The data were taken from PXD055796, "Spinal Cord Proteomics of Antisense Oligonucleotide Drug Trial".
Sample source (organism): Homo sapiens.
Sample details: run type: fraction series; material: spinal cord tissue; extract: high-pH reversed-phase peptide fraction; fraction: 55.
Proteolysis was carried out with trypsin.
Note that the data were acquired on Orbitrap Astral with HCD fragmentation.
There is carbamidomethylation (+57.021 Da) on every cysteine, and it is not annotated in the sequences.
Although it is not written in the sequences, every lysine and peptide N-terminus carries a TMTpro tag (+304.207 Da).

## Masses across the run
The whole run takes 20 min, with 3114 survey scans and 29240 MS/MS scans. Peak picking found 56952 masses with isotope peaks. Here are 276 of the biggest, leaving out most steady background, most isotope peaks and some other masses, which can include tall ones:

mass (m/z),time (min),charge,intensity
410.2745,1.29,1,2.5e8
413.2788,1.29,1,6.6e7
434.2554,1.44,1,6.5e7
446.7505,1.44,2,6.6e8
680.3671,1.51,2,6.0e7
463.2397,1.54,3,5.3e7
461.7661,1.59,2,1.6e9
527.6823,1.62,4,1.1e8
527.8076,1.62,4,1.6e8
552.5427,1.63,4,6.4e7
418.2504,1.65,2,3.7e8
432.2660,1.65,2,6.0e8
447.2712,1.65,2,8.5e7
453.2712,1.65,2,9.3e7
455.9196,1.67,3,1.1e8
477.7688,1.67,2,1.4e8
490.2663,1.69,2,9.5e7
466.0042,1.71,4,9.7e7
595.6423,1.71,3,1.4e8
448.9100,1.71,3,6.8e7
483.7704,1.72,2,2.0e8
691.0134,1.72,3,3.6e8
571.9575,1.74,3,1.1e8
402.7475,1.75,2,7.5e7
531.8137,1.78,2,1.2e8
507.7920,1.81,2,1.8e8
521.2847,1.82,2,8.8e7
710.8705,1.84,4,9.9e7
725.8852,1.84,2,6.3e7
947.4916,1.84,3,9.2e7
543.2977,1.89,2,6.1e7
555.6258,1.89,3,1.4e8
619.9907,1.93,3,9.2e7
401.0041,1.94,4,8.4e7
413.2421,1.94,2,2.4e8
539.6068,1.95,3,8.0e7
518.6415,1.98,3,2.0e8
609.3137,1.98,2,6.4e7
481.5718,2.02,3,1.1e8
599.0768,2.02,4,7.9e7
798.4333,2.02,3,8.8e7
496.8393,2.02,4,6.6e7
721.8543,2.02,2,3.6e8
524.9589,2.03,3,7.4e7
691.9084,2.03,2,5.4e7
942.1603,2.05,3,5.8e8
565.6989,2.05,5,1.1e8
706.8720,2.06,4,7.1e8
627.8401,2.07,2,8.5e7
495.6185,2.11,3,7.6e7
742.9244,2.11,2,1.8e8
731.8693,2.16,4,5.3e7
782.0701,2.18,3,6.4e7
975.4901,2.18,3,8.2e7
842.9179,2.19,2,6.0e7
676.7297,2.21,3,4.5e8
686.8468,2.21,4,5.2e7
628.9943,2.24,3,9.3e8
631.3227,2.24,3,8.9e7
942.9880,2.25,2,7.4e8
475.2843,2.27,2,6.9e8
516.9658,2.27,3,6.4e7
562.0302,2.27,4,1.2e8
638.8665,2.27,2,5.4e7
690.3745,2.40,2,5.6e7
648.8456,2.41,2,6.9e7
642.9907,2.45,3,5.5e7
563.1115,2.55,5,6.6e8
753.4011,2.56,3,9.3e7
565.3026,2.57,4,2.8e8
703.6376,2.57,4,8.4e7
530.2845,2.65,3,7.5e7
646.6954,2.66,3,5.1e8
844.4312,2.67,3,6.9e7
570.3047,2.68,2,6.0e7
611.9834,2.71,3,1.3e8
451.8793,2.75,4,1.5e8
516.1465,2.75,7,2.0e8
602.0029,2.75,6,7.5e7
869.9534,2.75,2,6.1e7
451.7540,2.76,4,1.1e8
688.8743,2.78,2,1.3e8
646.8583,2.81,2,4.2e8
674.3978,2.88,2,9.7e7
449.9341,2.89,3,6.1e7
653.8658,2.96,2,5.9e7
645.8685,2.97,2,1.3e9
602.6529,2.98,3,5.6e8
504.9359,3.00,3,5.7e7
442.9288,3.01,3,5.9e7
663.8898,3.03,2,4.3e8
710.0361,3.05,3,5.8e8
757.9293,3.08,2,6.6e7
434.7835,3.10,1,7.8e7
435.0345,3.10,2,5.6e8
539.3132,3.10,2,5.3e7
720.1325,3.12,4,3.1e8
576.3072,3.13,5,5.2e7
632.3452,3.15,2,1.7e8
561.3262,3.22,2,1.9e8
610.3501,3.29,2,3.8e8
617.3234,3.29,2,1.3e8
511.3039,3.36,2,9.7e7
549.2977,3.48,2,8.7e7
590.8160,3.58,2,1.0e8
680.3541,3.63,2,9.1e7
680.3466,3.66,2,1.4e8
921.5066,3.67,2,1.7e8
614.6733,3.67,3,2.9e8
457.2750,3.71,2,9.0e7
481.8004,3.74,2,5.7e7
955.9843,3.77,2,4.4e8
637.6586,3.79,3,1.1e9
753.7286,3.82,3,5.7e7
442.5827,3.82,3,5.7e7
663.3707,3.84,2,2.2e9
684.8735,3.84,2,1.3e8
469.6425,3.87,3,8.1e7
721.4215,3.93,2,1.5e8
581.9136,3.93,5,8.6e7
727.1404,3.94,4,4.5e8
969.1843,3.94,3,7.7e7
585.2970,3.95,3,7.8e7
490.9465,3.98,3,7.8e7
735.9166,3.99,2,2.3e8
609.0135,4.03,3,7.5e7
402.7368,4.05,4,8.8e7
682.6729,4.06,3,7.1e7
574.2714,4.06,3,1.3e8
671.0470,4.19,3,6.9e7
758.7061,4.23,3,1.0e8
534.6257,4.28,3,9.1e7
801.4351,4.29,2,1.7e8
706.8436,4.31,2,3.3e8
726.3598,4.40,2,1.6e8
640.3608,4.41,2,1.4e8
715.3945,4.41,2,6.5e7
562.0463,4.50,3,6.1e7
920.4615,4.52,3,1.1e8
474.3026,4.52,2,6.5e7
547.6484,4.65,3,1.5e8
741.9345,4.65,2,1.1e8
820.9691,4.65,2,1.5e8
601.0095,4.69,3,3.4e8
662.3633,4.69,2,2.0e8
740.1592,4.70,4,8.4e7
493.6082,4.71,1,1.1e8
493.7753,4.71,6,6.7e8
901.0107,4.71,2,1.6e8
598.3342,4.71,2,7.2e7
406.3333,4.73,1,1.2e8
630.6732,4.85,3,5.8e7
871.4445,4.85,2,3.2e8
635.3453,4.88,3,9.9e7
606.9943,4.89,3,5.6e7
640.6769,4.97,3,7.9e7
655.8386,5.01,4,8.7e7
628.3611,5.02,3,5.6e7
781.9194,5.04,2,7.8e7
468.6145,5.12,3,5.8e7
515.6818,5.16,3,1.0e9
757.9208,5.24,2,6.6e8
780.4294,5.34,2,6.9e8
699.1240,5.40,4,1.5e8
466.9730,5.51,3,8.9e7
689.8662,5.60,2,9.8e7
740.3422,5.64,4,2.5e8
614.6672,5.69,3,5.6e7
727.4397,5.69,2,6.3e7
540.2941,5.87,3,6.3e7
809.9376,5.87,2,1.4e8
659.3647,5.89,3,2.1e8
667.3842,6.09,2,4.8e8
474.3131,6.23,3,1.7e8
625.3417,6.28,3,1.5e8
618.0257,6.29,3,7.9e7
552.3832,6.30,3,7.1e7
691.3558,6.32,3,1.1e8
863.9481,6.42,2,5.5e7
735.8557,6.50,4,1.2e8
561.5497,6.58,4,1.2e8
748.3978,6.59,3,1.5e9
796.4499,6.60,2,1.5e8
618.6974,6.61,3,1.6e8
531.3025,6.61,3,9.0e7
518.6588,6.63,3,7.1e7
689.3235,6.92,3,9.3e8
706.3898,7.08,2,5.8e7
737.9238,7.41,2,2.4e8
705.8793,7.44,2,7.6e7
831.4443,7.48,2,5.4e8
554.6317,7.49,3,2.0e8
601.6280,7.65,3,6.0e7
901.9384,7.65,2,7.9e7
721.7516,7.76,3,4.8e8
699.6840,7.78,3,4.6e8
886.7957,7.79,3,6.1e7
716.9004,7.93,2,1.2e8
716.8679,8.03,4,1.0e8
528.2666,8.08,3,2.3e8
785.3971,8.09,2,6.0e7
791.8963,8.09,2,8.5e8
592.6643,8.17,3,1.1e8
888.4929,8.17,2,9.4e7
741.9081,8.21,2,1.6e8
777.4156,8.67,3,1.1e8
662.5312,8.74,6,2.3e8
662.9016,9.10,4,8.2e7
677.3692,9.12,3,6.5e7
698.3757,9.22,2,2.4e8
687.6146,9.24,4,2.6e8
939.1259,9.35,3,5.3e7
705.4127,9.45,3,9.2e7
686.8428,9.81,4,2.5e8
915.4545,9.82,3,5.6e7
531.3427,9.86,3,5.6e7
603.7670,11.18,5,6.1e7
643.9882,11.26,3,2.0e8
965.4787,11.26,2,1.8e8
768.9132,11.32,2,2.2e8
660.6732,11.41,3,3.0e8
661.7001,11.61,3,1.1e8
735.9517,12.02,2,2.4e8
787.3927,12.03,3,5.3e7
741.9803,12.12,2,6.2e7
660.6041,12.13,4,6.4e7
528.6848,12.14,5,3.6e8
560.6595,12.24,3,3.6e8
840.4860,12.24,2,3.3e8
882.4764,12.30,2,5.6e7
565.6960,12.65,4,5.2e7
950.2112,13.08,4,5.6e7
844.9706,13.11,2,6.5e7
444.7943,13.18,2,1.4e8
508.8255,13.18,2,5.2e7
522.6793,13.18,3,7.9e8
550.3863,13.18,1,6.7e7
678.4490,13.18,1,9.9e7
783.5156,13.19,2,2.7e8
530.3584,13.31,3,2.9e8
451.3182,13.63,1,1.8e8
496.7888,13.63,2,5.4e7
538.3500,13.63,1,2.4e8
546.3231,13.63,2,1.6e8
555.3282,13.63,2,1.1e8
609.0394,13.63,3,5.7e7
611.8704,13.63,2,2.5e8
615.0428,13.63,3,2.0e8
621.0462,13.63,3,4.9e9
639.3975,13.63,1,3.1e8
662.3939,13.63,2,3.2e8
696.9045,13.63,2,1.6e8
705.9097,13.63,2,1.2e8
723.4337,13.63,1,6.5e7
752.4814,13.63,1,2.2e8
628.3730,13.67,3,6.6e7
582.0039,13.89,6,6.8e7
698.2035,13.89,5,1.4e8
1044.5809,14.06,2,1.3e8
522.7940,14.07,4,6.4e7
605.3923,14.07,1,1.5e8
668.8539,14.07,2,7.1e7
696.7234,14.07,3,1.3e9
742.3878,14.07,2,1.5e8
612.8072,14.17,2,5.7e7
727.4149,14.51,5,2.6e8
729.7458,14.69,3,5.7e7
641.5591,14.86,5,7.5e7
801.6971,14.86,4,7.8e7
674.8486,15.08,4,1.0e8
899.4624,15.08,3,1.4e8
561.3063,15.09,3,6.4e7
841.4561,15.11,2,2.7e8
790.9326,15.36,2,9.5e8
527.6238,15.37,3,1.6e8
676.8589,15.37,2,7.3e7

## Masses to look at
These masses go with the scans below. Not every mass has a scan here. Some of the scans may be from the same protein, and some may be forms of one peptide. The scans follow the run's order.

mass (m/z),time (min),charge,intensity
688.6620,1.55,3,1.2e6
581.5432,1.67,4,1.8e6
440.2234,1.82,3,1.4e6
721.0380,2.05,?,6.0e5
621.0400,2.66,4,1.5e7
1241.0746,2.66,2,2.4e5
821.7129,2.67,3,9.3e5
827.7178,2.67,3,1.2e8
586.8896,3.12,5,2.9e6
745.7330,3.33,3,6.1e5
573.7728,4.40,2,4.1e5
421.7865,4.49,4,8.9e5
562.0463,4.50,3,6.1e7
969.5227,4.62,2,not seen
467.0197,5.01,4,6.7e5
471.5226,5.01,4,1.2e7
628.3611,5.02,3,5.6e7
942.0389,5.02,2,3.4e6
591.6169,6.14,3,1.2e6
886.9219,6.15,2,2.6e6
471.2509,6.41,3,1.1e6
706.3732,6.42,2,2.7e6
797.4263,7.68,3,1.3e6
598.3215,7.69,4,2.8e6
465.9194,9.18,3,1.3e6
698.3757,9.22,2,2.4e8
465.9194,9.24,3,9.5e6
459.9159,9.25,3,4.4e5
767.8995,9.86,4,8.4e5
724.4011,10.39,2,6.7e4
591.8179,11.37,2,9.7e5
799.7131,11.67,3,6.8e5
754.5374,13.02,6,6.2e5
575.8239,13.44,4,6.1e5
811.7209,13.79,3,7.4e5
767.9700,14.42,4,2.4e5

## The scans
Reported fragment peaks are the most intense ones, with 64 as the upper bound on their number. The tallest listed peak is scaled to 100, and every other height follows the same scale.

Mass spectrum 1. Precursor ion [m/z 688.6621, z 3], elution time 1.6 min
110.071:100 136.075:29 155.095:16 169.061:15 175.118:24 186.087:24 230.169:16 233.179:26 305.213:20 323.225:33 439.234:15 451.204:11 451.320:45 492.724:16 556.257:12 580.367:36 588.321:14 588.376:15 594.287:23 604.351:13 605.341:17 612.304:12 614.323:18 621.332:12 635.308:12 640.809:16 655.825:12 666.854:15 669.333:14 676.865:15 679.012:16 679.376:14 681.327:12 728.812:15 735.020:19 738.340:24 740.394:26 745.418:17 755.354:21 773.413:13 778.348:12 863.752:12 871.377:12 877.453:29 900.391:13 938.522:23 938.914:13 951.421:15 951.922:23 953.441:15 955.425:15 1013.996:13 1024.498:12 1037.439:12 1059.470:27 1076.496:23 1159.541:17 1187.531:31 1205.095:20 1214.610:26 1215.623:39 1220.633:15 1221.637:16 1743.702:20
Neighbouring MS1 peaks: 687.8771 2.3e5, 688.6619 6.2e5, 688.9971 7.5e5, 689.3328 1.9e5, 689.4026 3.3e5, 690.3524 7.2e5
What it could be:
#1 CESGYTGQHCEK | 0.99
Assigned peaks: Imm-H = 110.071, Imm-Y = 136.075, whole tag = 305.213, y4(2+) = 439.234, y1 = 451.320, y2 = 580.367, b2 = 594.287, b3 = 681.327, b4 = 738.340, y3 = 740.394, y4 = 877.453, b7 = 1059.470, a8 = 1159.541, b8 = 1187.531

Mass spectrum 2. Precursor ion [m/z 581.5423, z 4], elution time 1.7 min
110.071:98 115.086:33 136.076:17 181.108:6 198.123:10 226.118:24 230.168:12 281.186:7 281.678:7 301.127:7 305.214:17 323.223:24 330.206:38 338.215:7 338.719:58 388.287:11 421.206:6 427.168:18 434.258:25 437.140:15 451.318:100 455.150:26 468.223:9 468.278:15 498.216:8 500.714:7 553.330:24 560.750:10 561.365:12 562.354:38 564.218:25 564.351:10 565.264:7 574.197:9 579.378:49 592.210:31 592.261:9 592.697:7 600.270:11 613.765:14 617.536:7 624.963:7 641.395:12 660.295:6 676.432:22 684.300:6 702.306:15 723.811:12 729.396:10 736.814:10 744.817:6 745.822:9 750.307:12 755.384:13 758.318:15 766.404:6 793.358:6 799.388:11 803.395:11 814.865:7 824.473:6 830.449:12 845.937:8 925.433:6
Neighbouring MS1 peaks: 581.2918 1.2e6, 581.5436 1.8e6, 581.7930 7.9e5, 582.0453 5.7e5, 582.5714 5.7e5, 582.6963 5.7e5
What it could be: unassigned

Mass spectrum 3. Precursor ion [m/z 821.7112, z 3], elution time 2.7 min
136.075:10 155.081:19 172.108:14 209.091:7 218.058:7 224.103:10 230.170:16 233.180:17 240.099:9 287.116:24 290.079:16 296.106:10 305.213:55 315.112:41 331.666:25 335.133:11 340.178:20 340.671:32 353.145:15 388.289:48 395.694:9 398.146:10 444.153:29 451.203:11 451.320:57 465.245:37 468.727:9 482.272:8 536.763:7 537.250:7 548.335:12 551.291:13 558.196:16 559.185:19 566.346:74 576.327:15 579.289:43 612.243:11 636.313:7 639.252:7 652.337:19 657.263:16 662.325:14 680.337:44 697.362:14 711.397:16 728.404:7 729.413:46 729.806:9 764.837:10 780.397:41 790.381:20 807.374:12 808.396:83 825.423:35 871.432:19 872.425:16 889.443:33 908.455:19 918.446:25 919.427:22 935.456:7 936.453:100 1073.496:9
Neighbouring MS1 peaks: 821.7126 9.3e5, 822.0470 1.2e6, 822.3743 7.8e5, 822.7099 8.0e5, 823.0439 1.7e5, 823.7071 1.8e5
What it could be: unidentified

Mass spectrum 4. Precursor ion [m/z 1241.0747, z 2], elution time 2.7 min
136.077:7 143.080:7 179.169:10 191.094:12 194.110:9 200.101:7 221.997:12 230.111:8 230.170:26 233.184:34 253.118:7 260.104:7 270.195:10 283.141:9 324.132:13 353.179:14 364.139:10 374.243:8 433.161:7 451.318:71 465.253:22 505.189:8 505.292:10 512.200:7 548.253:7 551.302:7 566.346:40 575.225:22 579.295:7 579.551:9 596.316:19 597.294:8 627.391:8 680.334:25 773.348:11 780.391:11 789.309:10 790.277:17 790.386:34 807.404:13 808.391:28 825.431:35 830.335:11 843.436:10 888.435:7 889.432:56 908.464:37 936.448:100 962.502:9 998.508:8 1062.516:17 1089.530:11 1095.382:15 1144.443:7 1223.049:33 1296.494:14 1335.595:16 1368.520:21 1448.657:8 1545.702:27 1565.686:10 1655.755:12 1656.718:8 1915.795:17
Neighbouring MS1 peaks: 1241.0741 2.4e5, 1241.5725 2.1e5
What it could be:
#1 CNTQQPGCENVCYDK | 0.99
Assigned peaks: Imm-Y = 136.077, int. TQ = 230.111, int. VC = 260.104, int. QPG = 283.141, y1 = 451.318, b1 = 465.253, a2 = 551.302, y2 = 566.346, b2 = 579.295, b3 = 680.334, y10(2+) = 773.348, b4-18 = 790.386, b4 = 808.391, y4 = 889.432, b5 = 936.448, y9 = 1448.657, y10 = 1545.702, y11-18 = 1655.755, y11-17 = 1656.718, b13 = 1915.795

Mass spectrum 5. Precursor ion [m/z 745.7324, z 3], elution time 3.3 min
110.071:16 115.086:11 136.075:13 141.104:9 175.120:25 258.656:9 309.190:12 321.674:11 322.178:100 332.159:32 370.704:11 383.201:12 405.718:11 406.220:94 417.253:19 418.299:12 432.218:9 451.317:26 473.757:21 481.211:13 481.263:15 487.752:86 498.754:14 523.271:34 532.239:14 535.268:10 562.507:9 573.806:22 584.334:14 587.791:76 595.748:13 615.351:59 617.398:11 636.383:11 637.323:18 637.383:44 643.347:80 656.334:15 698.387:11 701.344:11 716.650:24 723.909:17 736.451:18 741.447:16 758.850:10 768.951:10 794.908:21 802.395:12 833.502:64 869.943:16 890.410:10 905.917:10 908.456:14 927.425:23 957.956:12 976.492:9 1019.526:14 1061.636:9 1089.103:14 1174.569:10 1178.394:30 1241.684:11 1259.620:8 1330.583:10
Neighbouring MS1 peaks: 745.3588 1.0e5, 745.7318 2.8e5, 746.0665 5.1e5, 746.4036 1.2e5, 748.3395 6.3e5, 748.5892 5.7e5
What it could be:
#1 GSGHPAYAEVEPVGEK | 0.99
Assigned peaks: Imm-H = 110.071, Imm-Y = 136.075, b4(2+) = 322.178, int. PAY = 332.159, b5(2+) = 370.704, b6(2+) = 406.220, y5(2+) = 417.253, y1 = 451.317, b7(2+) = 487.752, b8(2+) = 523.271, int. PAYAE = 532.239, b9(2+) = 587.791, a4 = 615.351, b10(2+) = 637.323, y3 = 637.383, b4 = 643.347, y4 = 736.451, y5 = 833.502, b9 = 1174.569

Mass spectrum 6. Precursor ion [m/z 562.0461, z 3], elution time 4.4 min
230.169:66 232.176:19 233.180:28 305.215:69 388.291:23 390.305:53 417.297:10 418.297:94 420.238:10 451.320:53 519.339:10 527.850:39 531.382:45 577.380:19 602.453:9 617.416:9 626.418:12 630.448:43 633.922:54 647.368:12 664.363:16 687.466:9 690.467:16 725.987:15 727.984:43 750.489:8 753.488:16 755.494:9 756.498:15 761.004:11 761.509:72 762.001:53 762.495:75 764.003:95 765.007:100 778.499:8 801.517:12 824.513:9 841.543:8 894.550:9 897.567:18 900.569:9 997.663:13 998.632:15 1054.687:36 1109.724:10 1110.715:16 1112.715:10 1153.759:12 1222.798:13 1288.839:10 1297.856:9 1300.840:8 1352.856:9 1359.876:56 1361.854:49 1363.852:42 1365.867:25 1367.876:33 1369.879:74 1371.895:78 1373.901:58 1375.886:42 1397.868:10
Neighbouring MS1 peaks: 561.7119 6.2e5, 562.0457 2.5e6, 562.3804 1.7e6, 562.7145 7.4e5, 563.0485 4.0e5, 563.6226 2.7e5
What it could be:
#1 ILVGNKK | 0.99
Assigned peaks: whole tag = 305.215, a1 = 390.305, b1 = 418.297, y1 = 451.320, y4-17(2+) = 519.339, y4(2+) = 527.850, b2 = 531.382, y5(2+) = 577.380, a3 = 602.453, b6(2+) = 617.416, b3 = 630.448, y6(2+) = 633.922, b4 = 687.466, b5 = 801.517, y3 = 997.663, y4 = 1054.687, y5 = 1153.759

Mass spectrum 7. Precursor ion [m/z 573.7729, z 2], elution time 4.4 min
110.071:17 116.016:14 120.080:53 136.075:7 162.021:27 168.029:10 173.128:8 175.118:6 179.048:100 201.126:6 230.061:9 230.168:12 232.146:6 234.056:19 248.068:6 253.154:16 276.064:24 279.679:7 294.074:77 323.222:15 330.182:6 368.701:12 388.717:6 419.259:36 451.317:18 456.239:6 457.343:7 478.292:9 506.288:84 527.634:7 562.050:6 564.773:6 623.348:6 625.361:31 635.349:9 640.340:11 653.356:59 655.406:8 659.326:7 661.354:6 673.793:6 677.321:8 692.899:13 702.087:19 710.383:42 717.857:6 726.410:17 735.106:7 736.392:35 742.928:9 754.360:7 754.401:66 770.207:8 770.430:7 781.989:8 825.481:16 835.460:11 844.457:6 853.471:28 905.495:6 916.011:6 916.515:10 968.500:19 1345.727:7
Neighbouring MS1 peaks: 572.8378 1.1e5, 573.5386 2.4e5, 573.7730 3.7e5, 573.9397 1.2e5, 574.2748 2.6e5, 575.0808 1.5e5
What it could be:
#1 NSFTVDC | 0.99
Assigned peaks: Imm-F = 120.080, y1 = 179.048, y2-18 = 276.064, y2 = 294.074, b1 = 419.259, a2 = 478.292, b2 = 506.288, precursor-18(2+) = 564.773, a3 = 625.361, b3-18 = 635.349, b3 = 653.356, a4 = 726.410, b4-18 = 736.392, b4 = 754.401, a5 = 825.481, b5-18 = 835.460, b5 = 853.471, b6 = 968.500

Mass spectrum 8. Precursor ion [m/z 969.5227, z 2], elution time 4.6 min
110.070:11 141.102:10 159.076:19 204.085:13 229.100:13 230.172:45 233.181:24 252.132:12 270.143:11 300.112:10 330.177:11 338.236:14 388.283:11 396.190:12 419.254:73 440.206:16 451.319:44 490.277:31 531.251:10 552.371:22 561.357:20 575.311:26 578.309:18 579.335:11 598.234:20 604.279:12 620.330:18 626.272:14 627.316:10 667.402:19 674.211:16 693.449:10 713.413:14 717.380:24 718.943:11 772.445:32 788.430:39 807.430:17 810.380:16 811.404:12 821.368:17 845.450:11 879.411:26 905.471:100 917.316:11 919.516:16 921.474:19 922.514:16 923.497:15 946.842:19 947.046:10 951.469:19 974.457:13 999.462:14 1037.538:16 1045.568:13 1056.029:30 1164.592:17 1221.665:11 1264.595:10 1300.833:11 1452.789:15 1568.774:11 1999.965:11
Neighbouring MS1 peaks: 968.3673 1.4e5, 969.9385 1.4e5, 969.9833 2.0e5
What it could be:
#1 NSNPALN(deam)DNLEK | 0.70
#2 NSNPALNDN(deam)LEK | 0.25
Localization is not certain.
Assigned peaks (first sequence): b1 = 419.254, y1 = 451.319, b3 = 620.330, int. PALN(deam)DN = 626.272, y3 = 693.449, b4 = 717.380, b5 = 788.430, y5 = 922.514, y6 = 1037.538, y8 = 1221.665

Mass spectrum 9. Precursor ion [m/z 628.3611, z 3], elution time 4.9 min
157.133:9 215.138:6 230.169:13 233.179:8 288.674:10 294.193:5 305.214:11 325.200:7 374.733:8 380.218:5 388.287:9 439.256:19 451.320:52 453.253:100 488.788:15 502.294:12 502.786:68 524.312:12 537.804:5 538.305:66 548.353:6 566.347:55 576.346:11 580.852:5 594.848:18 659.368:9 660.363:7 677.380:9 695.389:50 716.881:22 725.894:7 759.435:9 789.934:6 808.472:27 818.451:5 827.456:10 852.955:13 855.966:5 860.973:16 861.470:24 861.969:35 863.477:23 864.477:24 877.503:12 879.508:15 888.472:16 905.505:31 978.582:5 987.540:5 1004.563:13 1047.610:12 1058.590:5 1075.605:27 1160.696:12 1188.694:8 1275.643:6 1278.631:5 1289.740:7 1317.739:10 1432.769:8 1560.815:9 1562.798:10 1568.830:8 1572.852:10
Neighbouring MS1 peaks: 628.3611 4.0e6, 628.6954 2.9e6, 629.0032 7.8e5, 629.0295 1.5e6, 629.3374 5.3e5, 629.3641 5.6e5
What it could be:
#1 RDTVEVALEDK | 0.99
Assigned peaks: b2(2+) = 288.674, whole tag = 305.214, b4-17(2+) = 380.218, y1 = 451.320, b5(2+) = 453.253, b6(2+) = 502.786, b7(2+) = 538.305, a2 = 548.353, y2 = 566.347, b2 = 576.346, b8(2+) = 594.848, b9(2+) = 659.368, b3-17 = 660.363, b3 = 677.380, y3 = 695.389, b10(2+) = 716.881, b4-17 = 759.435, y4 = 808.472, a5 = 877.503, y5 = 879.508, b5-17 = 888.472, b5 = 905.505, y6 = 978.582, b6-17 = 987.540, b6 = 1004.563, a7 = 1047.610, b7-17 = 1058.590, b7 = 1075.605, a8 = 1160.696, b8 = 1188.694, y9-18 = 1289.740, b9 = 1317.739, b10 = 1432.769

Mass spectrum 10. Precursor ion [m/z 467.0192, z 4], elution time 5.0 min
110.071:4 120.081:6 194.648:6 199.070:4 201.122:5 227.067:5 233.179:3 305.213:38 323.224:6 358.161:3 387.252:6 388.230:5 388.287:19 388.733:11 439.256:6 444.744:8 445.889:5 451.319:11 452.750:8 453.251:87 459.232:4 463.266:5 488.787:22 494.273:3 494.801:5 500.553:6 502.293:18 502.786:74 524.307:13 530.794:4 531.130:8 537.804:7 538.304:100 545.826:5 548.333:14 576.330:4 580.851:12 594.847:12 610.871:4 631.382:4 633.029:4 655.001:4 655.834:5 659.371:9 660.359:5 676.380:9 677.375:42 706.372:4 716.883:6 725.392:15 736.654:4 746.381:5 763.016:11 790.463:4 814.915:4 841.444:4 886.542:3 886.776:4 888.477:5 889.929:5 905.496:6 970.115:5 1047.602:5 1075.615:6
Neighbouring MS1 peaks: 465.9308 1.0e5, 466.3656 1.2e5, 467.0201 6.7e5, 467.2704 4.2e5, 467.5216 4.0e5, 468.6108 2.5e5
Relative to scan 9, the neutral mass is about 18.01 Da lighter. Shared peaks include scan 9's b5, b5(2+), b6(2+), b7, b7(2+), b8(2+), b9(2+) and y1. Shifted by that mass: scan 9's y2 to 548.333, y3 to 677.375, y4 to 790.463.
What it could be:
#1 RDTVEVALED(-h2o)K | 0.85
#2 RDTVEVALE(-h2o)DK | 0.05
Localization is not certain.
Assigned peaks (first sequence): int. ED(-h2o)-28 = 199.070, int. TV = 201.122, int. ED(-h2o) = 227.067, whole tag = 305.213, b4(2+) = 388.733, b5-17(2+) = 444.744, y1 = 451.319, b5(2+) = 453.251, b6-17(2+) = 494.273, b6(2+) = 502.786, b7(2+) = 538.304, y2 = 548.333, b8(2+) = 594.847, b9(2+) = 659.371, b3-17 = 660.359, y3 = 677.375, y4 = 790.463, b5-17 = 888.477, b5 = 905.496, a7 = 1047.602, b7 = 1075.615

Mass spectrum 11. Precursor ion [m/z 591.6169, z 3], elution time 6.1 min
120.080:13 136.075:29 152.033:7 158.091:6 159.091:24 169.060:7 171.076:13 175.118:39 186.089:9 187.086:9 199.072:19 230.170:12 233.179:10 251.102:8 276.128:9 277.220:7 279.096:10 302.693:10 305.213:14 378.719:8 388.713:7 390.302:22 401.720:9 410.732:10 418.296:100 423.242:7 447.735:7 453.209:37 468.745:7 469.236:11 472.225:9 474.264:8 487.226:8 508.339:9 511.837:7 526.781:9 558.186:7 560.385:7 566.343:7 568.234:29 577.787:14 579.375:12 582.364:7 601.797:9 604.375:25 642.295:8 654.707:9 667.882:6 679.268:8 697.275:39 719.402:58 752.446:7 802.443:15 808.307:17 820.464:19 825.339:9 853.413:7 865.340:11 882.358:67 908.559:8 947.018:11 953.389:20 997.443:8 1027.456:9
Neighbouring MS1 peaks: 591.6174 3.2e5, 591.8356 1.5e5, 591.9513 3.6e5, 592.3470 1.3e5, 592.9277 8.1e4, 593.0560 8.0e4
What it could be:
#1 LWDTAGQEDYDR | 0.99
Assigned peaks: Imm-Y = 136.075, y1-17 = 158.091, Imm-W = 159.091, y1 = 175.118, int. DY-28 = 251.102, int. DY = 279.096, whole tag = 305.213, a1 = 390.302, b1 = 418.296, y3 = 453.209, y4 = 568.234, b2 = 604.375, y5-18 = 679.268, y5 = 697.275, b3 = 719.402, b4-18 = 802.443, y6-17 = 808.307, y6 = 825.339, y7 = 882.358, y8 = 953.389

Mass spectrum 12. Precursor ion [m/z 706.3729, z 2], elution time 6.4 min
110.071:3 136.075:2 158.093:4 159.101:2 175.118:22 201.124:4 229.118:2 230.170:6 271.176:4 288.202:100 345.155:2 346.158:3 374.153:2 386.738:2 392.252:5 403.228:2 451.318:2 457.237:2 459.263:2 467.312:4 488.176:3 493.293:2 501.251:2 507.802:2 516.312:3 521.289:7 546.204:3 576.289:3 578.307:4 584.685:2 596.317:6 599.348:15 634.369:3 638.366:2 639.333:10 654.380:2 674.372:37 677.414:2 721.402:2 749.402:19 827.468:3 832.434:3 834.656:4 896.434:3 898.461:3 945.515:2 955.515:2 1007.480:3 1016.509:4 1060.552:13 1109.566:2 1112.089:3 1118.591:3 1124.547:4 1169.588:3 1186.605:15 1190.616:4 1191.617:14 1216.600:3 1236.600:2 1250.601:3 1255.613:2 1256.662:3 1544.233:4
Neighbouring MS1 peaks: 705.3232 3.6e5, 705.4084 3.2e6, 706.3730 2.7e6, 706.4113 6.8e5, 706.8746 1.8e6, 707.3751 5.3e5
What it could be:
#1 SELDM(ox)LDIR | 0.99
Assigned peaks: y1-17 = 158.093, y1 = 175.118, int. LD-28 = 201.124, int. LD = 229.118, y2-17 = 271.176, y2 = 288.202, b1 = 392.252, y3 = 403.228, a2 = 493.293, y4 = 516.312, b2 = 521.289, y5-64 = 599.348, b3 = 634.369, precursor-64(2+) = 674.372, a4 = 721.402, b4 = 749.402, b5-64 = 832.434, b5 = 896.434, b6-64 = 945.515, b7-64 = 1060.552, b7 = 1124.547

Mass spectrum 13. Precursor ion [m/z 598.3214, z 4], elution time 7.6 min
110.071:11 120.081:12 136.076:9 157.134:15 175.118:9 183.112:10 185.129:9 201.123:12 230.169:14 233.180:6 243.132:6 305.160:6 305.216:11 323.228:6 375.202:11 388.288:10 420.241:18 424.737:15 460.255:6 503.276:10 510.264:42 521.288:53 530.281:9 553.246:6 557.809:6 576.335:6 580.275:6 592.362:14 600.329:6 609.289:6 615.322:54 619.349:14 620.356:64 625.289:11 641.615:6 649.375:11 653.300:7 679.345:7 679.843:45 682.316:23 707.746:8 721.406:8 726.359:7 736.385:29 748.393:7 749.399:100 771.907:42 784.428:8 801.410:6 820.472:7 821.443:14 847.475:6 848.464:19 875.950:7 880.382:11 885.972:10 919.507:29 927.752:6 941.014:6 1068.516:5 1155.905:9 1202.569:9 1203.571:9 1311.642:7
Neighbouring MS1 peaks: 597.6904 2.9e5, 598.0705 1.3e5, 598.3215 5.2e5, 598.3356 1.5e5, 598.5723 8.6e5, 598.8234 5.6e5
What it could be:
#1 DTVEVALEDKGDSTFR | 0.99
Assigned peaks: Imm-F = 120.081, int. AL-28 = 157.134, y1 = 175.118, int. TV-18 = 183.112, int. AL = 185.129, int. TV = 201.123, int. LE = 243.132, y2-17 = 305.160, whole tag = 305.216, b1 = 420.241, b2-18 = 503.276, y4 = 510.264, b2 = 521.288, y7(2+) = 557.809, a3 = 592.362, y8(2+) = 615.322, b3 = 620.356, y5 = 625.289, y9(2+) = 679.843, y6 = 682.316, a4 = 721.406, y10(2+) = 736.385, b4 = 749.399, y11(2+) = 771.907, a5 = 820.472, y12(2+) = 821.443, b5 = 848.464, y13(2+) = 885.972, b6 = 919.507, b12(2+) = 941.014

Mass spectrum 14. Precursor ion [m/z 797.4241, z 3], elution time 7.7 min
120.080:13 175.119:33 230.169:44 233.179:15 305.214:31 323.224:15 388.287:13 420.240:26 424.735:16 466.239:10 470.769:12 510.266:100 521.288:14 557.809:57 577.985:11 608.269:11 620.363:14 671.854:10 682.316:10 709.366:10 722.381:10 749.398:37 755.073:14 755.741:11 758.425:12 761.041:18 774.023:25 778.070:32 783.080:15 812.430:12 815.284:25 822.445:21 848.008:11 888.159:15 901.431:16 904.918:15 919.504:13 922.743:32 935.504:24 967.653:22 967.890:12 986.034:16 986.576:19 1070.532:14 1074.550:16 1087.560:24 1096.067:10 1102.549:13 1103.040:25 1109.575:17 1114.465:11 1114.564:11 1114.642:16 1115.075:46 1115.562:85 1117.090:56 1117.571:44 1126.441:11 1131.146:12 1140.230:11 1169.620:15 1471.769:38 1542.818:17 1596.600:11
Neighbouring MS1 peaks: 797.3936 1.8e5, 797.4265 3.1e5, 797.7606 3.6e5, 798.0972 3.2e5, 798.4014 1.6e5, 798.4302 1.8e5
The same neutral mass as scan 13, in a different charge state and at about the same time. The peaks in common include scan 13's b2, b3, b4, b6, y1, y4, y6 and y7(2+).
What it could be:
#1 DTVEVALEDKGDSTFR | 0.99
Assigned peaks: Imm-F = 120.080, y1 = 175.119, whole tag = 305.214, b1 = 420.240, y4 = 510.266, b2 = 521.288, y7(2+) = 557.809, y5-17 = 608.269, b3 = 620.363, y6 = 682.316, b4 = 749.398, y12-18(2+) = 812.430, b6 = 919.504, y14(2+) = 935.504, y10 = 1471.769, y11 = 1542.818

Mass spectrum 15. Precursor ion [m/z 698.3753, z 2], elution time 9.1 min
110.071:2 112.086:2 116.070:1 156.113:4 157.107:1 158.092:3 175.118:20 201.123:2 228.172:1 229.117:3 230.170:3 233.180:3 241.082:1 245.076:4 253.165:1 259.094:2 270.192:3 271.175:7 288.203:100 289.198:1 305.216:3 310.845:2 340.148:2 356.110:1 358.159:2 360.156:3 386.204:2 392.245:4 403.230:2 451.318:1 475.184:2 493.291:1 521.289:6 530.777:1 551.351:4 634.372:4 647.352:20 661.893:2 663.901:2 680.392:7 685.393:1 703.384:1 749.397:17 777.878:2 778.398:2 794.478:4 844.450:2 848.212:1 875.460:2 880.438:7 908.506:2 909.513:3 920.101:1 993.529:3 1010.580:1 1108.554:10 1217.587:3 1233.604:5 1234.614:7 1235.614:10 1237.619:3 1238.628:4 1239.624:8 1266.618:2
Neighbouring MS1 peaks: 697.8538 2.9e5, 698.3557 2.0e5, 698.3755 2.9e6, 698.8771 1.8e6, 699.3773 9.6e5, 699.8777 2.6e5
Relative to scan 12, the neutral mass is about 16.00 Da lighter. Shared peaks include that scan's b1, b2, b3, b4, y1, y2 and y3. Shifted by that mass: scan 12's b5 to 880.438, b7 to 1108.554.
What it could be:
#1 SELDMLDIR | 0.99
Assigned peaks: Imm-R-17 = 112.086, y1-18 = 157.107, y1-17 = 158.092, y1 = 175.118, int. LD-28 = 201.123, int. LD = 229.117, y2-18 = 270.192, y2-17 = 271.175, y2 = 288.203, whole tag = 305.216, int. ELD-18 = 340.148, int. ELD = 358.159, int. LDM = 360.156, y3-17 = 386.204, b1 = 392.245, y3 = 403.230, int. DMLD = 475.184, a2 = 493.291, b2 = 521.289, b3 = 634.372, y5 = 647.352, b4 = 749.397, y7 = 875.460, b5 = 880.438, b6 = 993.529, b7 = 1108.554

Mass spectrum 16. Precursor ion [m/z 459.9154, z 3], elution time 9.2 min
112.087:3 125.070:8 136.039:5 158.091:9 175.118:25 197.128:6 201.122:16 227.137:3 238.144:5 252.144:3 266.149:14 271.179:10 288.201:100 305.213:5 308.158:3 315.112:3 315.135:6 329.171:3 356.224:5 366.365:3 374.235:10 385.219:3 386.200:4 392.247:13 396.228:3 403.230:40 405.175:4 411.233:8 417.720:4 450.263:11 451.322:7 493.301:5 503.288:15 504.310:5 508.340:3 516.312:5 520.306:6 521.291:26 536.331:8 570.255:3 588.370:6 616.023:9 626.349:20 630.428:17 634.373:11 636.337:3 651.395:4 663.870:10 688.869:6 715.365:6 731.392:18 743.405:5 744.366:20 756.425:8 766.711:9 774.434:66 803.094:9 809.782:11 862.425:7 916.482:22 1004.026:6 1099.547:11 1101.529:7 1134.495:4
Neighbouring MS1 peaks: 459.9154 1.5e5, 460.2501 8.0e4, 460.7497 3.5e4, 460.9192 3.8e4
Against scan 15, this peptide measures about 18.01 Da lighter. Recurring here: scan 15's b1, b2, b3, y1, y2 and y3. Moved by the same mass: that scan's b4 to 731.392, b5 to 862.425.
What it could be:
#1 SELD(-h2o)MLDIR | 0.90
Assigned peaks: Imm-R-17 = 112.087, y1-17 = 158.091, y1 = 175.118, y2-17 = 271.179, y2 = 288.201, whole tag = 305.213, y3-18 = 385.219, y3-17 = 386.200, b1 = 392.247, y3 = 403.230, a2 = 493.301, b2-18 = 503.288, y4 = 516.312, b2 = 521.291, b3 = 634.373, b4 = 731.392, y6 = 744.366, b5 = 862.425

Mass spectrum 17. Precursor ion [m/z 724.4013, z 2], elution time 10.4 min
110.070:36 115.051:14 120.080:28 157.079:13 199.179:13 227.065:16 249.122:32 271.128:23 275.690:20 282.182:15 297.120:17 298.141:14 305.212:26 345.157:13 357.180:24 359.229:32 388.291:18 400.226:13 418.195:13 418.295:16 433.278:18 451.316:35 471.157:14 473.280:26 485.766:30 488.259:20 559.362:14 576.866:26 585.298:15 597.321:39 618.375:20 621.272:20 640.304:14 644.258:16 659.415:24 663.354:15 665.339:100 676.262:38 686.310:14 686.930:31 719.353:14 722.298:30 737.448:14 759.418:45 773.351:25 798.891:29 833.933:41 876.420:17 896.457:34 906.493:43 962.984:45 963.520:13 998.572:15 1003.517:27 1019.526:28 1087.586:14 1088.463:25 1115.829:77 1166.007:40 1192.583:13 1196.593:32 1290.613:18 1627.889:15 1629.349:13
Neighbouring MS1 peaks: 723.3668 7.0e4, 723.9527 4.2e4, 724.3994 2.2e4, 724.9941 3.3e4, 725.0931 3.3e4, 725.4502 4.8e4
What it could be: unknown

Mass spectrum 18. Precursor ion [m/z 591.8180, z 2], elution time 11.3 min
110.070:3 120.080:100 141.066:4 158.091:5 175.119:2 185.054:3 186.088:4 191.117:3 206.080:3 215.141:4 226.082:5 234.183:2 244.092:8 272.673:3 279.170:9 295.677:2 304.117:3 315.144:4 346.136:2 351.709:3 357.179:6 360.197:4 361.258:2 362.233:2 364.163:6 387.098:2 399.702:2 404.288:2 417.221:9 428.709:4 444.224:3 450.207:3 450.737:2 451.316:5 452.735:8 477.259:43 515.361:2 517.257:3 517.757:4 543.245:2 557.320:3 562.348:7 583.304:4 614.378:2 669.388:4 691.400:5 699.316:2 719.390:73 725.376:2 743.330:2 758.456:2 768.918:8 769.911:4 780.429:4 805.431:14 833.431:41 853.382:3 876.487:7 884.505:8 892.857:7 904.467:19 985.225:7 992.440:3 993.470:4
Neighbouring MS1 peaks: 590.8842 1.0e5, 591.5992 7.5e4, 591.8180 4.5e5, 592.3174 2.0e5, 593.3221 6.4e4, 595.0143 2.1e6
What it could be: none found

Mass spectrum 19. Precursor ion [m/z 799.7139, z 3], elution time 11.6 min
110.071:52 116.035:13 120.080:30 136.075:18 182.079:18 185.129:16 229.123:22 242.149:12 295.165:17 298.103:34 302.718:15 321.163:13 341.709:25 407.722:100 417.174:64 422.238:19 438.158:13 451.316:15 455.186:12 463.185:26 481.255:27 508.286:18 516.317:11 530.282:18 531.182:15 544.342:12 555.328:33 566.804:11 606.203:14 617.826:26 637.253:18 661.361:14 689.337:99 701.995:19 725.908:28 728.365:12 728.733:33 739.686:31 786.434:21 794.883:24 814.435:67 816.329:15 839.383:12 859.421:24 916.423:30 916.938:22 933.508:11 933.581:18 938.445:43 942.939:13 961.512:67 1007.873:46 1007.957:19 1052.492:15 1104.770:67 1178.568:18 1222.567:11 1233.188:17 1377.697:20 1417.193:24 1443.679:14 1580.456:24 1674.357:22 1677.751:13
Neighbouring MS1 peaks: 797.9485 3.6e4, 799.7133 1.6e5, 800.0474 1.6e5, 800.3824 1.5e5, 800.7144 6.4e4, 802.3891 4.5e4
What it could be:
#1 GSIHDFPGFDPNQDAEALY | 0.80
#2 another sequence or form | 0.20
Assigned peaks: Imm-H = 110.071, Imm-F = 120.080, Imm-Y = 136.075, y1 = 182.079, y2 = 295.165, b5(2+) = 407.722, int. DFPG = 417.174, int. DPNQ = 455.186, b6(2+) = 481.255, b3-18 = 544.342, b10(2+) = 689.337, b12(2+) = 794.883, b5 = 814.435, b14(2+) = 916.423, a6 = 933.508, b15-18(2+) = 942.939, b6 = 961.512, b16-17(2+) = 1007.957, b10 = 1377.697

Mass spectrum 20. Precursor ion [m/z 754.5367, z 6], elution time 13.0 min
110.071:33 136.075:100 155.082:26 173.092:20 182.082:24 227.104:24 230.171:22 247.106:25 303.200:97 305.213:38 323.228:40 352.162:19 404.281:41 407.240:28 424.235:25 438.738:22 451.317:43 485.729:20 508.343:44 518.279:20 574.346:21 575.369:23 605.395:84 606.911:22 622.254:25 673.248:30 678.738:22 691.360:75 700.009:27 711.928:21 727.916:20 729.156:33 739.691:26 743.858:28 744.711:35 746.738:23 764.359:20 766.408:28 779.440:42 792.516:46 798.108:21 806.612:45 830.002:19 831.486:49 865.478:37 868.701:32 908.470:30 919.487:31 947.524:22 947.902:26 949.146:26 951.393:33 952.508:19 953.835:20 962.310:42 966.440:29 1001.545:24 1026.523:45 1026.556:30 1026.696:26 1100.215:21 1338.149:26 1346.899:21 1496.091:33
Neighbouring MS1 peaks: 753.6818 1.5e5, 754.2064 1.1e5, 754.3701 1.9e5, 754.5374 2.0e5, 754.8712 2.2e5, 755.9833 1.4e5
What it could be:
#1 VTCTVSTPDGAELDVDVVENHDGTFDIYYTAPEPGK selected as M+2 | 0.55
#2 another sequence or form | 0.45
Assigned peaks: Imm-H = 110.071, Imm-Y = 136.075, y3(2+) = 303.200, whole tag = 305.213, b1 = 404.281, y5-18(2+) = 407.240, y1 = 451.317, y2 = 508.343, y3 = 605.395, b4 = 766.408, y5 = 831.486, b5 = 865.478, b6 = 952.508

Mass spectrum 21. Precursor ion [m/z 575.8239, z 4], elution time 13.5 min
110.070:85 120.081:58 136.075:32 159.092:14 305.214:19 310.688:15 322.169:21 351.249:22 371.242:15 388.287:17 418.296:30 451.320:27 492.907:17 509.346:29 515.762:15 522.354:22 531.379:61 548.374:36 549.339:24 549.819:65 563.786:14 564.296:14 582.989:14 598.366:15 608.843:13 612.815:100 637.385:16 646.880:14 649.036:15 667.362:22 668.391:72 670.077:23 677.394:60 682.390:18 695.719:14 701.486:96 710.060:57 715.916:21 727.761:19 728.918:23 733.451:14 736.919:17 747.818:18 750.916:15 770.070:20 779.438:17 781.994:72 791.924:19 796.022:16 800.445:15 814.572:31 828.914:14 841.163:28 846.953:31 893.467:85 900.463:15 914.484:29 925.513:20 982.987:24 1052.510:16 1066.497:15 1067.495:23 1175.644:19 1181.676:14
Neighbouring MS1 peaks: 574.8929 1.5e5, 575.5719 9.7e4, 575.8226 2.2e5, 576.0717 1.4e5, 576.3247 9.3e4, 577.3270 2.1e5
What it could be: none found

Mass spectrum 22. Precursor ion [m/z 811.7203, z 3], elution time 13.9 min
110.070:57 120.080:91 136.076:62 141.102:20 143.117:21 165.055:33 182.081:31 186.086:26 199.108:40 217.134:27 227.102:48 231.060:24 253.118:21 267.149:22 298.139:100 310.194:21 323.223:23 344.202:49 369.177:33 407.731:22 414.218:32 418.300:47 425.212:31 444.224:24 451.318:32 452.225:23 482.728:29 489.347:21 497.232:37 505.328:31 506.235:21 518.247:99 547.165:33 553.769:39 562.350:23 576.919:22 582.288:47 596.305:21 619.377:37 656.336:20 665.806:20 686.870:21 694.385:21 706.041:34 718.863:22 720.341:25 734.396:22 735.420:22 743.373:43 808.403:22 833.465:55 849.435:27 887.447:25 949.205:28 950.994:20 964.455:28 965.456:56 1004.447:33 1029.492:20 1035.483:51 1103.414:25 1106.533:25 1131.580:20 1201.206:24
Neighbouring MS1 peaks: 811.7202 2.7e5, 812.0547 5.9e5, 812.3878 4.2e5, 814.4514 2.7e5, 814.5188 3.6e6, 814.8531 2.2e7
What it could be:
#1 LSGGDDDAAGQFFPEAAQVAY | 0.99
Assigned peaks: Imm-F = 120.080, Imm-Y = 136.076, y1 = 182.081, y2 = 253.118, int. PEA = 298.139, int. PEAA = 369.177, b1 = 418.300, int. PEAAQ = 497.232, b2 = 505.328, b3 = 562.350, int. PEAAQV = 596.305, b4 = 619.377, b5 = 734.396, b6 = 849.435, b7 = 964.455, b8 = 1035.483, b9 = 1106.533

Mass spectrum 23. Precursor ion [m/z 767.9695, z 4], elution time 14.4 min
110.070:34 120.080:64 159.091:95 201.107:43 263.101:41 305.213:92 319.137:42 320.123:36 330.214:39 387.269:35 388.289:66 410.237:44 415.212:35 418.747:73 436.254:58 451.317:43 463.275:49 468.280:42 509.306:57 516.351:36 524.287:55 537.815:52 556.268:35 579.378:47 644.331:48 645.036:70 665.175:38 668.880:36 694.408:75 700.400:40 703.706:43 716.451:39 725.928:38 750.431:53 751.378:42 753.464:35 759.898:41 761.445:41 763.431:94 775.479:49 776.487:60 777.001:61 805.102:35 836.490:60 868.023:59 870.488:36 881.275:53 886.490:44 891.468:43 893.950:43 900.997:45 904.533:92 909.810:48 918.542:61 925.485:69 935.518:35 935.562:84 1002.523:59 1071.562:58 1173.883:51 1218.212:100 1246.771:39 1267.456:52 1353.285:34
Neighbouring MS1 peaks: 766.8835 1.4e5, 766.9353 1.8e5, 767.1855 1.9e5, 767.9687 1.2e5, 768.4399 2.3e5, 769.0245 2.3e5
What it could be:
#1 GFLR(cit)GVVGGVTGIITKPVEGAK | 0.40
#2 another sequence or form | 0.60
Assigned peaks: Imm-F = 120.080, whole tag = 305.213, b5-17(2+) = 410.237, b5(2+) = 418.747, y1 = 451.317, b6(2+) = 468.280, b2 = 509.306, b8-17(2+) = 537.815, y3 = 579.378, b12-18(2+) = 694.408, b4-18 = 761.445, b5 = 836.490, y6 = 904.533, b6-17 = 918.542, b6 = 935.562

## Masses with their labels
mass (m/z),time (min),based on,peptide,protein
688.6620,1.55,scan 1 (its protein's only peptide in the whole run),CESGYTGQHCEK,TMEFF1 (rests on one peptide)
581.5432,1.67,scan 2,not assigned,-
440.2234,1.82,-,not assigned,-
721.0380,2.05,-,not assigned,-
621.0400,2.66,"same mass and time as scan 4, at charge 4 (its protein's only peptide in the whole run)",CNTQQPGCENVCYDK,GJA1 (rests on one peptide)
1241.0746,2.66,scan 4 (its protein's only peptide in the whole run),CNTQQPGCENVCYDK,GJA1 (rests on one peptide)
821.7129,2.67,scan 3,not assigned,-
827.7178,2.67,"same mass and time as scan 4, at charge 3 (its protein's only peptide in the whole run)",CNTQQPGCENVCYDK,GJA1 (rests on one peptide)
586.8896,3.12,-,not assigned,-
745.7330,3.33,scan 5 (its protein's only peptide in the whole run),GSGHPAYAEVEPVGEK,PLXDC2 (rests on one peptide)
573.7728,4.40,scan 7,NSFTVDC,FLNC (or a close relative)
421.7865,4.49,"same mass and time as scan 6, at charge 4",ILVGNKK,RHOA (or a close relative)
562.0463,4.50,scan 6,ILVGNKK,RHOA (or a close relative)
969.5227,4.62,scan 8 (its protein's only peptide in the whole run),NSNPALN(deam)DNLEK (site uncertain),CLIC1 (rests on one peptide)
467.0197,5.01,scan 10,RDTVEVALED(-h2o)K (site uncertain),FLNC
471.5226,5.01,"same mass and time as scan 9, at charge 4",RDTVEVALEDK,FLNC
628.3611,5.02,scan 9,RDTVEVALEDK,FLNC
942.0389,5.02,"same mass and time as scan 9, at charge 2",RDTVEVALEDK,FLNC
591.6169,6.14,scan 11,LWDTAGQEDYDR,RHOA (or a close relative)
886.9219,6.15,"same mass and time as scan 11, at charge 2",LWDTAGQEDYDR,RHOA (or a close relative)
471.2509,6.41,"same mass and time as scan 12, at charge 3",SELDM(ox)LDIR,ANXA6
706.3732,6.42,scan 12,SELDM(ox)LDIR,ANXA6
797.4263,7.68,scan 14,DTVEVALEDKGDSTFR,FLNC
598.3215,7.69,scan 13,DTVEVALEDKGDSTFR,FLNC
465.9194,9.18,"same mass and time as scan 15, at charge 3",SELDMLDIR,ANXA6
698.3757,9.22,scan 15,SELDMLDIR,ANXA6
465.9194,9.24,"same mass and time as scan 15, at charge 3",SELDMLDIR,ANXA6
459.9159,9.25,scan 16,SELD(-h2o)MLDIR,ANXA6
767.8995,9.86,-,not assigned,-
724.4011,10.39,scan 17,not assigned,-
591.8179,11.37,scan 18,not assigned,-
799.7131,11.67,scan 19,GSIHDFPGFDPNQDAEALY (uncertain),"ANXA6, if the peptide is right"
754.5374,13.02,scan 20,VTCTVSTPDGAELDVDVVENHDGTFDIYYTAPEPGK selected as M+2 (uncertain),"FLNC, if the peptide is right"
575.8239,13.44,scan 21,not assigned,-
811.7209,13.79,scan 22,LSGGDDDAAGQFFPEAAQVAY,ANXA6
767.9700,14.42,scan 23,GFLR(cit)GVVGGVTGIITKPVEGAK (only a guess),"VPS13C, if the peptide is right"

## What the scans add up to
- Scans 6 and 11: 2 peptides of Transforming protein RhoA (RHOA, P61586). These scans cover residues 57-68 and 113-119 of its 193 residues. Each could also come from a close relative.
- Scans 7, 9, 10, 13 and 14: 3 peptides of Filamin-C (FLNC, Q14315). These scans cover residues 421-437 and 2654-2660 of its 2725 residues. 1 of the peptides could also come from a close relative. Scan 20 may belong here too.
- Scans 12, 15, 16 and 22: 2 peptides of Annexin A6 (ANXA6, P08133). These scans cover residues 282-290 and 320-340 of its 673 residues. Scan 19 may belong here too.